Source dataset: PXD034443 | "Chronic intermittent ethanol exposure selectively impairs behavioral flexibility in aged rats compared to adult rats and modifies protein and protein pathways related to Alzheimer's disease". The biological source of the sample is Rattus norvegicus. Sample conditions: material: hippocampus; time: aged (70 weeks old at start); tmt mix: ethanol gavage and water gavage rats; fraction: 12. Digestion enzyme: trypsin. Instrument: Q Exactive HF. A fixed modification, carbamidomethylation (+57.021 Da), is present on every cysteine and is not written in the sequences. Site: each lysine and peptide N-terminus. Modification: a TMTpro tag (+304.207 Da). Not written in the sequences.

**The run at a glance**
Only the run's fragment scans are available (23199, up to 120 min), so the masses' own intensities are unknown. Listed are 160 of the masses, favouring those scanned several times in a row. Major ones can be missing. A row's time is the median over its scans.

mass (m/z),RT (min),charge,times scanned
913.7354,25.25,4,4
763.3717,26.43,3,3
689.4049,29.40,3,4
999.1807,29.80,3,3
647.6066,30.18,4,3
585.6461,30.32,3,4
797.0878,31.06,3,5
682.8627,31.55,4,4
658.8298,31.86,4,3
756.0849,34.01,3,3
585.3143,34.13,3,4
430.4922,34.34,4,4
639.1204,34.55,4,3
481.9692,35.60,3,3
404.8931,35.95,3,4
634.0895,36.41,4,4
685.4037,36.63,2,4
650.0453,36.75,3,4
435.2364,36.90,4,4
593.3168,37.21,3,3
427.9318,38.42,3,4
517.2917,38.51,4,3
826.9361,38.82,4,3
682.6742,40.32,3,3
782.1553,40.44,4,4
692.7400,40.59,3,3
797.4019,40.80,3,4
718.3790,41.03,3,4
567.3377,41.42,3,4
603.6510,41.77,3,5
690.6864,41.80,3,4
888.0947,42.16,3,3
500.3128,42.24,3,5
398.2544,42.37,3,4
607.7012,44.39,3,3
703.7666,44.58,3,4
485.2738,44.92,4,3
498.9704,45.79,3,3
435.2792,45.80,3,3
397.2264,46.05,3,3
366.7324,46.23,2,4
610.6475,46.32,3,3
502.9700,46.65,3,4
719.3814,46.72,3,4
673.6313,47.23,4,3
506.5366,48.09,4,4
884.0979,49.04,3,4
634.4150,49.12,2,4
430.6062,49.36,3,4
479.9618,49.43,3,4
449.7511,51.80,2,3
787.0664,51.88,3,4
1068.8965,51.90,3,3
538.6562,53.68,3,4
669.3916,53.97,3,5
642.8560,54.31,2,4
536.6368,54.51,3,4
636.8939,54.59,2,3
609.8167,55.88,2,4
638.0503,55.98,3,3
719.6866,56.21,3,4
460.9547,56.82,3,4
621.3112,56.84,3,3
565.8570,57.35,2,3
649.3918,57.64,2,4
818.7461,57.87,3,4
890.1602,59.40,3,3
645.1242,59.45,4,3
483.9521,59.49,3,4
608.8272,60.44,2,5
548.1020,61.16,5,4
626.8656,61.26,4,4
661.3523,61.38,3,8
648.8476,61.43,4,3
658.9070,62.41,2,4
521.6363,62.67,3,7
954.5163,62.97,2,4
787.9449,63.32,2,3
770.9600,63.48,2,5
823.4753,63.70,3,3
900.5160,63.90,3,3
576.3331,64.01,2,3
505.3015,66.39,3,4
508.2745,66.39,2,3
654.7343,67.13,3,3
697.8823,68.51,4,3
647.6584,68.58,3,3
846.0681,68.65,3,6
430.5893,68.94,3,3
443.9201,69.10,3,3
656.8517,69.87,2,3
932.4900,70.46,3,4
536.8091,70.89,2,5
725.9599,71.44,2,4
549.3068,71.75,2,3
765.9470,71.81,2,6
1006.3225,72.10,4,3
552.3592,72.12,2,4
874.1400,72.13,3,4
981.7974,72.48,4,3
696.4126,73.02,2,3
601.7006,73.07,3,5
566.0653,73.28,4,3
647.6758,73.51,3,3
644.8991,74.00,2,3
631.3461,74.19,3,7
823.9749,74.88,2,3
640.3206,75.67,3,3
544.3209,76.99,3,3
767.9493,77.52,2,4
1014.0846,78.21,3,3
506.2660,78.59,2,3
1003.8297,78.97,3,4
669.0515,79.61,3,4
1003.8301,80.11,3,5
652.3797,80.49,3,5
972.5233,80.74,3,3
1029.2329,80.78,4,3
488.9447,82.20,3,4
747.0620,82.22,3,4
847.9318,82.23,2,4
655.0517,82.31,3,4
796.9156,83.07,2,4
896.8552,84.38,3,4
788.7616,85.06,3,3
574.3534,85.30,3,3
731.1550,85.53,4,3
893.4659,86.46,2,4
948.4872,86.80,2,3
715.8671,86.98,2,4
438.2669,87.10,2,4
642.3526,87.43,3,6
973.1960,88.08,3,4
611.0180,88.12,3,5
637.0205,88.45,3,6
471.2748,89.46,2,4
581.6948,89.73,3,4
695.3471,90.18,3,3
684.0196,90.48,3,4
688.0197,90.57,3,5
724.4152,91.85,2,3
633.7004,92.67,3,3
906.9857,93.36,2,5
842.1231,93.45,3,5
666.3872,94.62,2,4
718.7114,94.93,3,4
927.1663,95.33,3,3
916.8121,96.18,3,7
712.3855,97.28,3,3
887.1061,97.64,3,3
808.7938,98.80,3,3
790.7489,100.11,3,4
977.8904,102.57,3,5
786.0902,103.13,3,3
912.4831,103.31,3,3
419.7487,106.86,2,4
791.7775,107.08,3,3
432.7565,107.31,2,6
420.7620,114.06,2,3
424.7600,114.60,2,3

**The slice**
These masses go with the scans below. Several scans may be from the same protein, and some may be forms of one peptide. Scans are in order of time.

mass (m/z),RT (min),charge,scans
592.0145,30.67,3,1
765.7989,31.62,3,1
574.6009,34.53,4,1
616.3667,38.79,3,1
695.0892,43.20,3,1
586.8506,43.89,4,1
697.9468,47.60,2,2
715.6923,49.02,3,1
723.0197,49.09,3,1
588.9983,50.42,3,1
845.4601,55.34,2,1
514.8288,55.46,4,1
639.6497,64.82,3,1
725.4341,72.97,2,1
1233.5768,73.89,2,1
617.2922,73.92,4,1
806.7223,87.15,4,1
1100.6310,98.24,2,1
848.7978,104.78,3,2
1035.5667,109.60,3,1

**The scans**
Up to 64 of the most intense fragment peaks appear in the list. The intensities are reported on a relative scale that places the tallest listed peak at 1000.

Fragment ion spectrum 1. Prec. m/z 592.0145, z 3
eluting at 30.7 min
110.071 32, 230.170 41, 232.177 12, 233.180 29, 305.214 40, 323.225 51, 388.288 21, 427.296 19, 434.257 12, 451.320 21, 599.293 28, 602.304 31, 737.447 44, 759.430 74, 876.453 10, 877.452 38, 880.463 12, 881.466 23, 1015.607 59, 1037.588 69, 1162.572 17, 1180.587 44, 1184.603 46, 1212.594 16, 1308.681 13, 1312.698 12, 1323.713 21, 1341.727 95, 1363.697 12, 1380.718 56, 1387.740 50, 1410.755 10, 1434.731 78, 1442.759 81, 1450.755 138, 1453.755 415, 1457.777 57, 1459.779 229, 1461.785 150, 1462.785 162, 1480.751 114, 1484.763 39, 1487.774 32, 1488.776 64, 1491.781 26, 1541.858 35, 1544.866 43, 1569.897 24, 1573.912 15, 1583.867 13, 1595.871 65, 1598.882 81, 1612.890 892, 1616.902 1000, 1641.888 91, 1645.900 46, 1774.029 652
Shortlist: none found

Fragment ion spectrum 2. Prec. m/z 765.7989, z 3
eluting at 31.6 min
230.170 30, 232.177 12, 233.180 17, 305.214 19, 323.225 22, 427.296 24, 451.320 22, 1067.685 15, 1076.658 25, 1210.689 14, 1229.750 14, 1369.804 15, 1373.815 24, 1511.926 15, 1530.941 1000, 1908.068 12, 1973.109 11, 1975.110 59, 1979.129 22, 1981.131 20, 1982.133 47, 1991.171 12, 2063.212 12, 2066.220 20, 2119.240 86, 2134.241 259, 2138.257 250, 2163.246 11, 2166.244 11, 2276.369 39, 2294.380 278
Shortlist:
* AKEEGSW[Oxidation]KK, probability 0.40
Annotated peaks: 305.214: intact tag, 451.320: y1, 1067.685: y3-H2O, 1210.689: b6, 1229.750: y5

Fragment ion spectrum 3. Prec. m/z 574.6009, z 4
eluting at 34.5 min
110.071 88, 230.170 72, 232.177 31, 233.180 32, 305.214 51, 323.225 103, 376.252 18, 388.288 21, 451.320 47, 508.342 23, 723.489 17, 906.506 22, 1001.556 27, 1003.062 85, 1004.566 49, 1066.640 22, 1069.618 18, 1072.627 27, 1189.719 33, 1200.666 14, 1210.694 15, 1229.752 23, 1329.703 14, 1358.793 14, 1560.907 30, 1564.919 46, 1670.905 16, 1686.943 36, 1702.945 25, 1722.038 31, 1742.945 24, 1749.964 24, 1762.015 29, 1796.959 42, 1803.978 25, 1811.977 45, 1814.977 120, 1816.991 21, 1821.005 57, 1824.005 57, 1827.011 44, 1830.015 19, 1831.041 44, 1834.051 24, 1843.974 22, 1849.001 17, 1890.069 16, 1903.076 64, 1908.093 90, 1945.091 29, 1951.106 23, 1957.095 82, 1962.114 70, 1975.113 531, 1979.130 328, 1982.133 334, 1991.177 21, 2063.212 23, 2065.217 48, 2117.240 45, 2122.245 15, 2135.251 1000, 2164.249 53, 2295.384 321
Shortlist:
* AKEEGSW[Oxidation]KK, probability 0.40
Annotated peaks: 305.214: intact tag, 376.252: b1, 451.320: y1, 1066.640: b4, 1210.694: b6, 1229.752: y5, 1358.793: y6, 2295.384: p

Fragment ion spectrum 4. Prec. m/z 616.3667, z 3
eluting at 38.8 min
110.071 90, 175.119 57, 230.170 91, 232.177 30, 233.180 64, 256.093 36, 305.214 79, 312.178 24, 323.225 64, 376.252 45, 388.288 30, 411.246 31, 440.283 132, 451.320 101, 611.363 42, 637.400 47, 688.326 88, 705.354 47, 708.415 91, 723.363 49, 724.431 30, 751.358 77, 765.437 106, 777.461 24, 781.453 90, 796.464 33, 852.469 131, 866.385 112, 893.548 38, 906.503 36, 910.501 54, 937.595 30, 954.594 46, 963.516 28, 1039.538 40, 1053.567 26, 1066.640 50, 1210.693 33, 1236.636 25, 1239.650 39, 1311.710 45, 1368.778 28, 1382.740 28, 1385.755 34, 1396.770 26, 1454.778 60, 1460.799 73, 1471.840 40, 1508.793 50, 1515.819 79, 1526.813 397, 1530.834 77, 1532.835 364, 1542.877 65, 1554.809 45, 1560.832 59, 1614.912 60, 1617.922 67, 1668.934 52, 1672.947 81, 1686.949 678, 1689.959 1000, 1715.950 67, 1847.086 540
Shortlist:
* AKEEGSWK, probability 0.90
Annotated peaks: 305.214: intact tag, 376.252: b1, 451.320: y1, 637.400: y2, 724.431: y3, 781.453: y4, 910.501: y5, 937.595: b3, 1039.538: y6, 1066.640: b4, 1210.693: b6, 1368.778: a7, 1396.770: b7, 1471.840: y7, 1847.086: p

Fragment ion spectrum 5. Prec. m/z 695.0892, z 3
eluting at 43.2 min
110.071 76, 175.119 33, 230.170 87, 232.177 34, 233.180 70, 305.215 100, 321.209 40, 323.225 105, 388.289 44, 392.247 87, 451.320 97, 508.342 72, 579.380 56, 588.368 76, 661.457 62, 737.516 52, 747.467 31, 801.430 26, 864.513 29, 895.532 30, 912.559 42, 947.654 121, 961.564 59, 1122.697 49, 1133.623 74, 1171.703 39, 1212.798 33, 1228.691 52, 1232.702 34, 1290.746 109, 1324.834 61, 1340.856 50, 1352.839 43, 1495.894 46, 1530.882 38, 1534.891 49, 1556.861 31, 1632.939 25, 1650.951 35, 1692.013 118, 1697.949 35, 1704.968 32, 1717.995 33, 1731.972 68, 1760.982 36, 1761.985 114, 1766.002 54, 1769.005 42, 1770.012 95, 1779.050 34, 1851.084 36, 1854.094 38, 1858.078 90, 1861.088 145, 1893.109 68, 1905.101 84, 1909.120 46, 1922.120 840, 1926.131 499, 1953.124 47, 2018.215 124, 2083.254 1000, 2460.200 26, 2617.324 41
Shortlist:
* SPVPARPLPPTSQK, probability 0.90
Annotated peaks: 305.215: intact tag, 392.247: b1, 451.320: y1, 579.380: y2, 588.368: b3, 864.513: y5, 895.532: b6-NH3, 912.559: b6, 961.564: y6, 1122.697: b8, 1171.703: y8, 1495.894: y11, 1632.939: b13, 1692.013: y13, 2083.254: p

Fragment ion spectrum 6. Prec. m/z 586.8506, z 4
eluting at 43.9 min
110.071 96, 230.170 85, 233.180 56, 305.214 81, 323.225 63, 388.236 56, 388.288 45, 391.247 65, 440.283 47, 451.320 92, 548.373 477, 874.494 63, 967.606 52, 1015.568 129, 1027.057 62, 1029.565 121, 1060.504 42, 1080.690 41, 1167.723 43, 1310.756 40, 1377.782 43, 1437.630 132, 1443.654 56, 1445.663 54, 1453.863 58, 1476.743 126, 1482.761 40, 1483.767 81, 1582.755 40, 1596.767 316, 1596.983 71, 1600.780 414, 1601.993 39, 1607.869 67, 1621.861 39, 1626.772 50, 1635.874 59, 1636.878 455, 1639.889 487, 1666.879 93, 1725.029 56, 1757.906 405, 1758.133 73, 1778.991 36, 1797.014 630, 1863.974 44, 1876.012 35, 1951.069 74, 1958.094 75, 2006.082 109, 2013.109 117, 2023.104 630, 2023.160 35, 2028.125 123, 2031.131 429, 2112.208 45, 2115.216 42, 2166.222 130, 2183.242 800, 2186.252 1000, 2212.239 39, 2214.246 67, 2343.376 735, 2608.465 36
Shortlist:
* KTEISFRPNDPK, probability 0.99
Annotated peaks: 305.214: intact tag, 451.320: y1, 548.373: y2, 874.494: y5, 967.606: b3, 1080.690: b4, 1167.723: b5, 1377.782: y9, 1453.863: b7-NH3, 1607.869: y11, 1778.991: b10-H2O, 1797.014: b10

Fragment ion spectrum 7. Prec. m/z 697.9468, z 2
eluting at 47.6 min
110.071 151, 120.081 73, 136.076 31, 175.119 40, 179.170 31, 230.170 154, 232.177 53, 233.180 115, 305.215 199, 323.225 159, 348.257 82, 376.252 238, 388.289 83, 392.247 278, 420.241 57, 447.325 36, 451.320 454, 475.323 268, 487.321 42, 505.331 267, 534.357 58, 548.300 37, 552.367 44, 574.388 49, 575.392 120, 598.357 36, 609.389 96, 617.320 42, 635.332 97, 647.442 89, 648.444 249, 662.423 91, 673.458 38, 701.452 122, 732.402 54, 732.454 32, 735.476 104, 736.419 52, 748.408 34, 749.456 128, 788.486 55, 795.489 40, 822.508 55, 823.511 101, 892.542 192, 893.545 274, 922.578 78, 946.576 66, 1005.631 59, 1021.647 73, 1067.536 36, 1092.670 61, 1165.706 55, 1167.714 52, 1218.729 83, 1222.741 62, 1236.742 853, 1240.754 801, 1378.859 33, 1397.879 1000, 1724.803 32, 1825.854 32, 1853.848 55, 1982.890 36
Shortlist:
* AVVSSPVK, probability 0.90
Annotated peaks: 305.215: intact tag, 348.257: a1, 376.252: b1, 447.325: a2, 451.320: y1, 475.323: b2, 574.388: b3, 647.442: y3

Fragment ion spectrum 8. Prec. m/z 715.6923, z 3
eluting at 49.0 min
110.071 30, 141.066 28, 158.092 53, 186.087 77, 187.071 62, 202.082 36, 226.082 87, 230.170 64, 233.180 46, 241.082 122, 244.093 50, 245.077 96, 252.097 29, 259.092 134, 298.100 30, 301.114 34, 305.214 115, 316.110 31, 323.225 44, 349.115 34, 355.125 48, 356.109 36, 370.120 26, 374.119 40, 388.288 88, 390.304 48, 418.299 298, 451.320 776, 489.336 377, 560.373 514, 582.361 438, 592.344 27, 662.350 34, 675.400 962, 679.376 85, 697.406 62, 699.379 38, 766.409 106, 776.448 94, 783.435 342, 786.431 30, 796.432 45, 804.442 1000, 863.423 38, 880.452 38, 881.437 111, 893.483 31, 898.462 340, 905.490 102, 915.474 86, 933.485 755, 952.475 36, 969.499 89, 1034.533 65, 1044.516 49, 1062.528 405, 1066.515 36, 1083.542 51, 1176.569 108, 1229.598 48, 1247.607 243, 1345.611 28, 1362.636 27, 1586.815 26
Shortlist:
* LAADEEENADSNMK, probability 0.99
Annotated peaks: 158.092: internal NA-CO, 186.087: internal NA, 187.071: internal AD, 202.082: internal SN, 226.082: internal EN-H2O, 241.082: internal EE-H2O, 244.093: internal EN, 245.077: internal DE, 259.092: internal EE, 301.114: internal NAD, 305.214: intact tag, 356.109: internal DEE-H2O, 374.119: internal DEE, 390.304: a1, 418.299: b1, 451.320: y1, 489.336: b2, 560.373: b3, 582.361: y2, 675.400: b4, 679.376: y3-NH3, 766.409: y4-NH3, 776.448: a5, 783.435: y4, 786.431: b5-H2O, 804.442: b5, 880.452: y5-H2O, 881.437: y5-NH3, 898.462: y5, 905.490: a6, 915.474: b6-H2O, 933.485: b6, 952.475: y6-NH3, 969.499: y6, 1034.533: a7, 1044.516: b7-H2O, 1062.528: b7, 1066.515: y7-NH3, 1083.542: y7, 1176.569: b8, 1229.598: b9-H2O, 1247.607: b9, 1345.611: b10-NH3, 1362.636: b10

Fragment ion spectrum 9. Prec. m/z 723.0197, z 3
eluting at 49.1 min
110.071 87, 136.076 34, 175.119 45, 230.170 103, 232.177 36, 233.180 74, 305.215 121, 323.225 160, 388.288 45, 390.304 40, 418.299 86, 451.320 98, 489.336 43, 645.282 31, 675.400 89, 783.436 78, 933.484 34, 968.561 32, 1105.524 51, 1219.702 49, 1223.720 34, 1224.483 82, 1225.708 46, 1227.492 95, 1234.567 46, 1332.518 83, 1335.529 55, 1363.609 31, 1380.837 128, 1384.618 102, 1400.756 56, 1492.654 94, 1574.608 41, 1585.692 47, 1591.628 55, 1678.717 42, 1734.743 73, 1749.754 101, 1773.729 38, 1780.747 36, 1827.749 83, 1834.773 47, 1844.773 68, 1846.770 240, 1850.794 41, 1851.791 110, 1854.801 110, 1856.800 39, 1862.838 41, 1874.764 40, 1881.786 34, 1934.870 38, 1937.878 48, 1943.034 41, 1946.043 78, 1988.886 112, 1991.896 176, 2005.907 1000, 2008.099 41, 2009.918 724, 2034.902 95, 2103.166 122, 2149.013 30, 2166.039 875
Shortlist:
* LAADEEENADSNMK with a sodium ion in place of a proton (+21.982 Da); the site is not settled, probability 0.40
Annotated peaks: 305.215: intact tag, 390.304: a1, 418.299: b1, 451.320: y1, 489.336: b2, 675.400: b4, 783.436: y4, 933.484: b6, 1105.524: y7, 1234.567: y8, 1363.609: y9, 1384.618: b10, 1492.654: y10, 1585.692: b12, 1678.717: y12, 1749.754: y13

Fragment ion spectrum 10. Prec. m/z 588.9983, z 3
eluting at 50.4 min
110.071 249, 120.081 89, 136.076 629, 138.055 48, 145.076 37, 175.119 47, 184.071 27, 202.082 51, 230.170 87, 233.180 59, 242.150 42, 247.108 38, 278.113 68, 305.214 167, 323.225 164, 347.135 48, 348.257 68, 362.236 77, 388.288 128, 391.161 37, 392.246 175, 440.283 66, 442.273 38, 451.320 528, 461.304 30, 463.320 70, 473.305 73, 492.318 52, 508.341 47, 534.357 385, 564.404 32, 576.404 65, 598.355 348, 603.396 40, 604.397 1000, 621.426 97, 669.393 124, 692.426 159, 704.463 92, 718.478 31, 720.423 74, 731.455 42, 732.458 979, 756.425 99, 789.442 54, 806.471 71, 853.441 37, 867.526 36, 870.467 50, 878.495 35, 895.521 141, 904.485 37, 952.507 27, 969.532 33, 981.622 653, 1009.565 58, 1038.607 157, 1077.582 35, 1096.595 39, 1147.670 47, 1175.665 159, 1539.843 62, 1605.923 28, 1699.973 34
Shortlist:
* SVLQYNSAM[Oxidation]K, probability 0.99
Annotated peaks: 136.076: Imm-Y, 184.071: internal NS-H2O, 202.082: internal NS, 242.150: internal LQ, 278.113: internal YN, 305.214: intact tag, 392.246: b1, 451.320: y1, 463.320: a2, 473.305: b2-H2O, 534.357: y2-CH4SO, 576.404: a3, 598.355: y2, 604.397: b3, 669.393: y3, 692.426: y4-CH4SO, 704.463: a4, 732.458: b4, 756.425: y4, 806.471: y5-CH4SO, 853.441: y5-NH3, 867.526: a5, 870.467: y5, 878.495: b5-NH3, 895.521: b5, 969.532: y6-CH4SO, 1009.565: b6, 1096.595: b7

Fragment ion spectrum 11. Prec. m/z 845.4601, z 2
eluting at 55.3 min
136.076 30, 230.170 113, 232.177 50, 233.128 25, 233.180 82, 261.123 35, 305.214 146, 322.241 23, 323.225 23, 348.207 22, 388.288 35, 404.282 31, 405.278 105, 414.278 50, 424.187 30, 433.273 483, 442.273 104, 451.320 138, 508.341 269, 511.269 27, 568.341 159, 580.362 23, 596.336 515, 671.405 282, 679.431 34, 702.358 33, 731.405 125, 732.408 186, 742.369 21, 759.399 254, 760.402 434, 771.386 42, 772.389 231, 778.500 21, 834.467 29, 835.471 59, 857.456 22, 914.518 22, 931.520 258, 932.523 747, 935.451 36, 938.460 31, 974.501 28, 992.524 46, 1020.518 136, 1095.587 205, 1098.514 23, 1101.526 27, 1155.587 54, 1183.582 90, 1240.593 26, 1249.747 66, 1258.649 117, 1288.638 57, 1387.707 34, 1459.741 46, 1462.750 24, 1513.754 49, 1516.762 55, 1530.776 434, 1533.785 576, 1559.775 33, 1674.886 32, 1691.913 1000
Shortlist:
* QYYPYYGK, probability 0.99
Annotated peaks: 136.076: Imm-Y, 305.214: intact tag, 405.278: a1, 424.187: internal YYP, 433.273: b1, 451.320: y1, 508.341: y2, 568.341: a2, 596.336: b2, 671.405: y3, 731.405: a3, 742.369: b3-NH3, 759.399: b3, 834.467: y4, 931.520: y5

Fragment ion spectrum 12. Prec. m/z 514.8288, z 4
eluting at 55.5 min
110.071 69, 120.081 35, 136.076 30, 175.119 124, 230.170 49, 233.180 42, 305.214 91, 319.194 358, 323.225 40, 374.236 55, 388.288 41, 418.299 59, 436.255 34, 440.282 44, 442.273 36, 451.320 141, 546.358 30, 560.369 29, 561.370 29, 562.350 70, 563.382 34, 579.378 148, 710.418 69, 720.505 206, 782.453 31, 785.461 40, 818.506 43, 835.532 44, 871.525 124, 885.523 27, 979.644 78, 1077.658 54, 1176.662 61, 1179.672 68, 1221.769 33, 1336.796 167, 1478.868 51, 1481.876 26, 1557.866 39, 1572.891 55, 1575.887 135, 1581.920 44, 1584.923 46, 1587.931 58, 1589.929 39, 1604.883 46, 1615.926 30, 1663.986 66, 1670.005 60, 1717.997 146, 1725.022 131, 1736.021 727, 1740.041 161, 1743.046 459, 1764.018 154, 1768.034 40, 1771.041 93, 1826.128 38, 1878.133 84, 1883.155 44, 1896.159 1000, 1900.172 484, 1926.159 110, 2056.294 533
Shortlist:
* IKELEDLKR, probability 0.90
Annotated peaks: 175.119: y1, 305.214: intact tag, 418.299: b1, 720.505: y3, 818.506: y4-NH3, 835.532: y4, 979.644: b3, 1077.658: y6, 1221.769: b5, 1336.796: b6, 2056.294: p

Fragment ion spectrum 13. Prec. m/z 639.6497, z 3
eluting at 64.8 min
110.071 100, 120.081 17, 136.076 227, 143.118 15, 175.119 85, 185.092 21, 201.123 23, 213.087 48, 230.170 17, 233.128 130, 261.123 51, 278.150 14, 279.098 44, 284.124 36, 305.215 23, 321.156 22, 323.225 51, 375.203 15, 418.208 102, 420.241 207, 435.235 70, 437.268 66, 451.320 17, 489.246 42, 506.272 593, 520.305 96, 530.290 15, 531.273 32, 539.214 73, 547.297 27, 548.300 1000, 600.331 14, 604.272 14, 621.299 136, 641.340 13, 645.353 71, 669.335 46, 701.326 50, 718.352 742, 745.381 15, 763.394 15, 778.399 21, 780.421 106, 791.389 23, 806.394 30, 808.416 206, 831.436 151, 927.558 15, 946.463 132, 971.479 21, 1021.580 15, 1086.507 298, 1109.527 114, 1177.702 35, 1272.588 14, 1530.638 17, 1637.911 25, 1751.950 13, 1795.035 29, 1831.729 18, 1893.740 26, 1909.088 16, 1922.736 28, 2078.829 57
Shortlist:
* DQPYYDIPDAPYR, probability 0.99
Annotated peaks: 136.076: Imm-Y, 175.119: y1, 185.092: internal PD-CO, 213.087: internal PD, 233.128: internal PY-CO, 261.123: internal PY, 279.098: internal YD, 284.124: internal PDA, 305.215: intact tag, 321.156: y2-NH3, 418.208: y3-NH3, 420.241: b1, 435.235: y3, 489.246: y4-NH3, 506.272: y4, 520.305: a2, 530.290: b2-H2O, 531.273: b2-NH3, 539.214: internal PYYD, 548.300: b2, 604.272: y5-NH3, 621.299: y5, 645.353: b3, 701.326: y6-NH3, 718.352: y6, 780.421: a4, 791.389: b4-NH3, 808.416: b4, 831.436: y7, 946.463: y8, 971.479: b5, 1086.507: b6, 1109.527: y9, 1272.588: y10

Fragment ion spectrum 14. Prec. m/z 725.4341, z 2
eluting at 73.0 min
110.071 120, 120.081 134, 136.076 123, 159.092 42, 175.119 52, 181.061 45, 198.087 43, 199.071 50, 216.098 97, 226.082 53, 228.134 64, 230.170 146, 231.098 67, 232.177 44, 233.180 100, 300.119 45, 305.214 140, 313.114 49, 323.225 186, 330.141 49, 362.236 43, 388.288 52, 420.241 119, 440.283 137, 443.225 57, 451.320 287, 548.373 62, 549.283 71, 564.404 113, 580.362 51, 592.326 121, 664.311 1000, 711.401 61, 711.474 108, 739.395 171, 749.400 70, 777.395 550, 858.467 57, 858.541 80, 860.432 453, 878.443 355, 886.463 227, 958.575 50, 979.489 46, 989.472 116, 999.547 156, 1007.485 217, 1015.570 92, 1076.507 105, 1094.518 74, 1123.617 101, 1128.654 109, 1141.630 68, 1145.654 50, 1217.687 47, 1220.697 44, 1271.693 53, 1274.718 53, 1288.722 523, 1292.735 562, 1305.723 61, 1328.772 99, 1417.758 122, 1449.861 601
Shortlist:
* GTEFFLK, probability 0.99
Annotated peaks: 120.081: Imm-F, 305.214: intact tag, 362.236: b1, 451.320: y1, 564.404: y2, 592.326: b3, 711.401: a4, 711.474: y3, 739.395: b4, 858.467: a5, 858.541: y4, 886.463: b5, 999.547: b6, 1449.861: p

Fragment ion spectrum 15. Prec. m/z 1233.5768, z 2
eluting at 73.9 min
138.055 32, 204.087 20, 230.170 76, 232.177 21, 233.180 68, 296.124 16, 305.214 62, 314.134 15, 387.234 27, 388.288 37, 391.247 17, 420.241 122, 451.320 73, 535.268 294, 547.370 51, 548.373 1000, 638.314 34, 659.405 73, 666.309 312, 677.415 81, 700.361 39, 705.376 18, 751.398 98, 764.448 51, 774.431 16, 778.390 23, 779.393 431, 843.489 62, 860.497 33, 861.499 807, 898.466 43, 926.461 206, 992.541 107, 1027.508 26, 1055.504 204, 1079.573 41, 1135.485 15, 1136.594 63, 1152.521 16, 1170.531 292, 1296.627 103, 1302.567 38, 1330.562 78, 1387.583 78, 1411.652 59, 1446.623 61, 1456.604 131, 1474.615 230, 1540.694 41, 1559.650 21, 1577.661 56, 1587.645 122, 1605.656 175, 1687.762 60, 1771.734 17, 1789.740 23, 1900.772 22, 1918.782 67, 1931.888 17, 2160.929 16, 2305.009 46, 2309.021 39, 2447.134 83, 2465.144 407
Shortlist:
* DDMIFEDCGSMPSEPK, probability 0.99
Annotated peaks: 296.124: internal PSE-H2O, 305.214: intact tag, 314.134: internal PSE, 420.241: b1, 451.320: y1, 535.268: b2, 548.373: y2, 638.314: a3, 659.405: y3-H2O, 666.309: b3, 677.415: y3, 751.398: a4, 764.448: y4, 779.393: b4, 843.489: y5-H2O, 861.499: y5, 898.466: a5, 926.461: b5, 992.541: y6, 1027.508: a6, 1055.504: b6, 1079.573: y7, 1136.594: y8, 1152.521: b7-H2O, 1170.531: b7, 1296.627: y9, 1302.567: a8, 1330.562: b8, 1387.583: b9, 1411.652: y10, 1446.623: a10, 1456.604: b10-H2O, 1474.615: b10, 1540.694: y11, 1577.661: a11, 1587.645: b11-H2O, 1605.656: b11, 1687.762: y12, 1771.734: b13-H2O, 1789.740: b13, 1900.772: b14-H2O, 1918.782: b14, 1931.888: y14

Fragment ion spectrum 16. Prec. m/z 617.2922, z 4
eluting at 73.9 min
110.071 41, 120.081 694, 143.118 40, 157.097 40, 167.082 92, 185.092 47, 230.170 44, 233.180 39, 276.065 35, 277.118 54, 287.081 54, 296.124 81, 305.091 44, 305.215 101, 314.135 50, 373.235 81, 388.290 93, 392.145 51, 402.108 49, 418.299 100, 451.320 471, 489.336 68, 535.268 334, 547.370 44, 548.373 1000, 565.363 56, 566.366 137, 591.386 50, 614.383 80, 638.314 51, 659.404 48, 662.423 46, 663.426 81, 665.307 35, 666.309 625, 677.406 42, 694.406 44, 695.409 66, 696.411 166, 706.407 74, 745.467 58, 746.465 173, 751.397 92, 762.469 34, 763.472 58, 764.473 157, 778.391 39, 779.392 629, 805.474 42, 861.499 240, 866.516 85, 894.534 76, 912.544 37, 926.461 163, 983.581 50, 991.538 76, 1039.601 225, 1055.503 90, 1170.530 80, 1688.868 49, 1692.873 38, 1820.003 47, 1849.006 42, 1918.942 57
Same neutral mass as scan 15, in a different charge state and at about the same time. The peaks in common include scan 15's b3, b4, b5, b6, b7, y1, y2 and y5.
Shortlist:
* DDMIFEDCGSMPSEPK, probability 0.99
Annotated peaks: 120.081: Imm-F, 157.097: internal PS-CO, 167.082: internal PS-H2O, 185.092: internal PS, 276.065: internal DC, 277.118: internal FE, 287.081: internal CGS-H2O, 296.124: internal PSE-H2O, 305.091: internal CGS, 305.215: intact tag, 314.135: internal PSE, 392.145: internal FED, 451.320: y1, 535.268: b2, 548.373: y2, 638.314: a3, 659.404: y3-H2O, 666.309: b3, 751.397: a4, 779.392: b4, 861.499: y5, 926.461: b5, 1055.503: b6, 1170.530: b7

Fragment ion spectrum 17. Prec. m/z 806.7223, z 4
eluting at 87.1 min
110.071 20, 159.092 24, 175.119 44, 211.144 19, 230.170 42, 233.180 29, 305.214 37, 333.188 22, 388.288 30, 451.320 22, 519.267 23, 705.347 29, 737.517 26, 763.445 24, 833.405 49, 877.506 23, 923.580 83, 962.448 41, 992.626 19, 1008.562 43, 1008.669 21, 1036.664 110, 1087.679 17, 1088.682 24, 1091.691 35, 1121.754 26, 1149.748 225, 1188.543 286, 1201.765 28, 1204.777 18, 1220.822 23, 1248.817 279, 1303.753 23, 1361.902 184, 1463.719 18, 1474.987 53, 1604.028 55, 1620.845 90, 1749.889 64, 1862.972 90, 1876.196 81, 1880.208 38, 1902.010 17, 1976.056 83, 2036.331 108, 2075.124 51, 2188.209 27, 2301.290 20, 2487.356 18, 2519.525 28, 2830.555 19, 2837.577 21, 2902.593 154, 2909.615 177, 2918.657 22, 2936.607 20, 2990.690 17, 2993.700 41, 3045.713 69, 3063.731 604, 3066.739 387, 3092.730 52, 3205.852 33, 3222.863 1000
Shortlist:
* KGELLVIIEKPEEQWWSAR, probability 0.99
Annotated peaks: 159.092: Imm-W, 175.119: y1, 305.214: intact tag, 333.188: y3, 519.267: y4, 705.347: y5, 737.517: b1, 833.405: y6, 923.580: b3, 962.448: y7, 1008.669: a4, 1036.664: b4, 1121.754: a5, 1149.748: b5, 1188.543: y9, 1220.822: a6, 1248.817: b6, 1361.902: b7, 1474.987: b8, 1604.028: b9, 1620.845: y10, 1749.889: y11, 1862.972: y12, 1976.056: y13, 2036.331: b10, 2075.124: y14, 2188.209: y15, 2301.290: y16, 2487.356: y18, 2519.525: b14

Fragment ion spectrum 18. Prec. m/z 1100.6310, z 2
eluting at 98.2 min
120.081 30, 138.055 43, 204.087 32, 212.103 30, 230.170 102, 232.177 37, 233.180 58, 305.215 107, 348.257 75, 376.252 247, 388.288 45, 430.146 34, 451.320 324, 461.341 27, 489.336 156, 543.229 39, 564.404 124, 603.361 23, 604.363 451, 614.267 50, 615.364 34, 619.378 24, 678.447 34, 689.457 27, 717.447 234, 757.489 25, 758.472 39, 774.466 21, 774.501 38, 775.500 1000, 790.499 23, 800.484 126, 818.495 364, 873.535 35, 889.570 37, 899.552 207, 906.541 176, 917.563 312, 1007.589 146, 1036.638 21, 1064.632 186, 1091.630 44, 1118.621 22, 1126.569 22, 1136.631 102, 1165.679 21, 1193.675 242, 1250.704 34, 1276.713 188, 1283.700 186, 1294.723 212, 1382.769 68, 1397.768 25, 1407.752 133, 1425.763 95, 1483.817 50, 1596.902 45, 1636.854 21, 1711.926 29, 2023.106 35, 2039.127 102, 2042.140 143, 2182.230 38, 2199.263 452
Shortlist:
* AIDLTVFETMPNLK, probability 0.99
Annotated peaks: 120.081: Imm-F, 212.103: internal PN, 305.215: intact tag, 348.257: a1, 376.252: b1, 451.320: y1, 461.341: a2, 489.336: b2, 564.404: y2, 604.363: b3, 678.447: y3, 689.457: a4, 717.447: b4, 757.489: y4-H2O, 758.472: y4-NH3, 775.500: y4, 790.499: a5, 800.484: b5-H2O, 818.495: b5, 889.570: a6, 899.552: b6-H2O, 906.541: y5, 917.563: b6, 1007.589: y6, 1036.638: a7, 1064.632: b7, 1091.630: p-H2O²⁺, 1118.621: y7-H2O, 1136.631: y7, 1165.679: a8, 1193.675: b8, 1276.713: b9-H2O, 1283.700: y8, 1294.723: b9, 1382.769: y9, 1397.768: a10, 1407.752: b10-H2O, 1425.763: b10, 1483.817: y10, 1596.902: y11, 1636.854: b12, 1711.926: y12

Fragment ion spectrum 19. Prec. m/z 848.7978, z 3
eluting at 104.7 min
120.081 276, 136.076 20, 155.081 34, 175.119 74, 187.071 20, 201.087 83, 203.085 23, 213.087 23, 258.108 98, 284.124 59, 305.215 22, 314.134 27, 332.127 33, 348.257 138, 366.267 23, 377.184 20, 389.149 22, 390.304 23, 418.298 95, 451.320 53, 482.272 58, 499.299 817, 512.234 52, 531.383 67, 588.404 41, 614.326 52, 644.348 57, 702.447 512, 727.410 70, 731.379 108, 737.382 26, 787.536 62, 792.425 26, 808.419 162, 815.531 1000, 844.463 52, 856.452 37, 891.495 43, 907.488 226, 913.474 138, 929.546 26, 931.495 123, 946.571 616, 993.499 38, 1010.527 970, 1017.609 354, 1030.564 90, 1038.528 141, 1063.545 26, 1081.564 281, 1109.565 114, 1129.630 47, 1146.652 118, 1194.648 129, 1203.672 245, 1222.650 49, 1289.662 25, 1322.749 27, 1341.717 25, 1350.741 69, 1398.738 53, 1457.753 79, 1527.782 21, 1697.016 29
Shortlist:
* ILGNLMAEGFLAPGEIDPLNR, probability 0.99
Annotated peaks: 120.081: Imm-F, 155.081: internal PG, 175.119: y1, 187.071: internal EG, 201.087: internal AE, 203.085: internal MA, 213.087: internal DP, 258.108: internal AEG, 284.124: internal PGE, 305.215: intact tag, 332.127: internal MAE, 389.149: internal MAEG, 390.304: a1, 418.298: b1, 482.272: y4-NH3, 499.299: y4, 512.234: internal PGEID, 531.383: b2, 588.404: b3, 614.326: y5, 702.447: b4, 727.410: y6, 787.536: a5, 815.531: b5, 856.452: y7, 913.474: y8, 929.546: b6-NH3, 946.571: b6, 993.499: y9-NH3, 1010.527: y9, 1017.609: b7, 1063.545: y10-H2O, 1081.564: y10, 1129.630: b8-NH3, 1146.652: b8, 1194.648: y11, 1203.672: b9, 1322.749: a10, 1341.717: y12, 1350.741: b10, 1398.738: y13, 1527.782: y14

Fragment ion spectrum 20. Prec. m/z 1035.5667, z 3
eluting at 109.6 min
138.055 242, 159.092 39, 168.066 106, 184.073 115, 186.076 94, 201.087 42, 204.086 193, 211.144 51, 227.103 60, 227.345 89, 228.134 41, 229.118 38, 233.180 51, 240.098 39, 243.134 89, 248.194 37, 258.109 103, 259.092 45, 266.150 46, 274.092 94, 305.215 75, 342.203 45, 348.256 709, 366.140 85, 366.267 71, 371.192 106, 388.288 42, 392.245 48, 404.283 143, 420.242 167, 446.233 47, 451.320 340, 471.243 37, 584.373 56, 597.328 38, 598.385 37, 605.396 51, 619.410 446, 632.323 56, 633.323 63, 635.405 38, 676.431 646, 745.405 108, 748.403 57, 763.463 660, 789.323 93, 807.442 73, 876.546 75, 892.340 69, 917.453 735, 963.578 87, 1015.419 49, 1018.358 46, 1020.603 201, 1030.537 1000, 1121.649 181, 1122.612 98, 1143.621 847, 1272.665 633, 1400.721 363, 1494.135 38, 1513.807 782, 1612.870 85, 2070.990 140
Shortlist:
* DPDIGDLLEQLVEEITGSLSGPAK, probability 0.99
Annotated peaks: 229.118: internal DI, 240.098: internal EQ-H2O, 243.134: internal LE, 258.109: internal EQ, 259.092: internal EE, 305.215: intact tag, 342.203: internal DLL, 371.192: internal LEQ, 392.245: a1, 420.242: b1, 451.320: y1, 471.243: internal DLLE, 619.410: y3, 632.323: b3, 676.431: y4, 745.405: b4, 763.463: y5, 876.546: y6, 917.453: b6, 963.578: y7, 1020.603: y8, 1030.537: b7, 1121.649: y9, 1143.621: b8, 1272.665: b9, 1400.721: b10, 1513.807: b11, 1612.870: b12

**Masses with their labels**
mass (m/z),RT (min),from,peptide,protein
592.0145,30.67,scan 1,unknown,-
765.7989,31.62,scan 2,AKEEGSW[Oxidation]KK (only a guess),"Atp1b1, if the peptide is right"
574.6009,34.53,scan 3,AKEEGSW[Oxidation]KK (only a guess),"Atp1b1, if the peptide is right"
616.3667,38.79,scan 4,AKEEGSWK,Atp1b1
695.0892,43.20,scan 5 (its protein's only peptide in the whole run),SPVPARPLPPTSQK,Lsm14a (rests on one peptide)
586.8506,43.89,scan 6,KTEISFRPNDPK,Atp1b1
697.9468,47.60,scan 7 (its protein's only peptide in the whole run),AVVSSPVK,Sec24c (rests on one peptide)
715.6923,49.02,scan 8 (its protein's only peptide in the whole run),LAADEEENADSNMK,Tfrc (rests on one peptide)
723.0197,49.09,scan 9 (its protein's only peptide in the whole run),LAADEEENADSNMK + a sodium ion in place of a proton (+21.982 Da) (site open) (only a guess),"Tfrc, if the peptide is right (rests on one peptide)"
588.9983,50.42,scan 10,SVLQYNSAM[Oxidation]K,Pi4ka
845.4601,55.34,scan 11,QYYPYYGK,Atp1b1
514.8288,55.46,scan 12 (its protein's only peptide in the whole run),IKELEDLKR,Ccdc186 (rests on one peptide)
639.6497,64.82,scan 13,DQPYYDIPDAPYR,Pi4ka
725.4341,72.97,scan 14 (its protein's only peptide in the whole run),GTEFFLK,Nacc1 (rests on one peptide)
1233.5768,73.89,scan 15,DDMIFEDCGSMPSEPK,Atp1b1
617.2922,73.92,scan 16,DDMIFEDCGSMPSEPK,Atp1b1
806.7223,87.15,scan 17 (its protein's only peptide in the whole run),KGELLVIIEKPEEQWWSAR,Crkl (rests on one peptide)
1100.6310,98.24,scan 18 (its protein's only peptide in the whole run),AIDLTVFETMPNLK,Lrrtm2 (rests on one peptide)
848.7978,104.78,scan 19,ILGNLMAEGFLAPGEIDPLNR,Phka1
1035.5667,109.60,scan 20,DPDIGDLLEQLVEEITGSLSGPAK,Pi4ka

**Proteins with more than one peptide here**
- Scans 4, 6, 11, 15 and 16: 4 peptides of Sodium/potassium-transporting ATPase subunit beta-1 (Atp1b1, P07340). These scans cover residues 6-13, 85-96, 119-134 and 242-249 of its 304 residues. Scans 2 and 3 may belong here too.
- Scans 10, 13 and 20: 3 peptides of Phosphatidylinositol 4-kinase alpha (Pi4ka, O08662). These scans cover residues 837-846, 1022-1034 and 1699-1722 of its 2096 residues.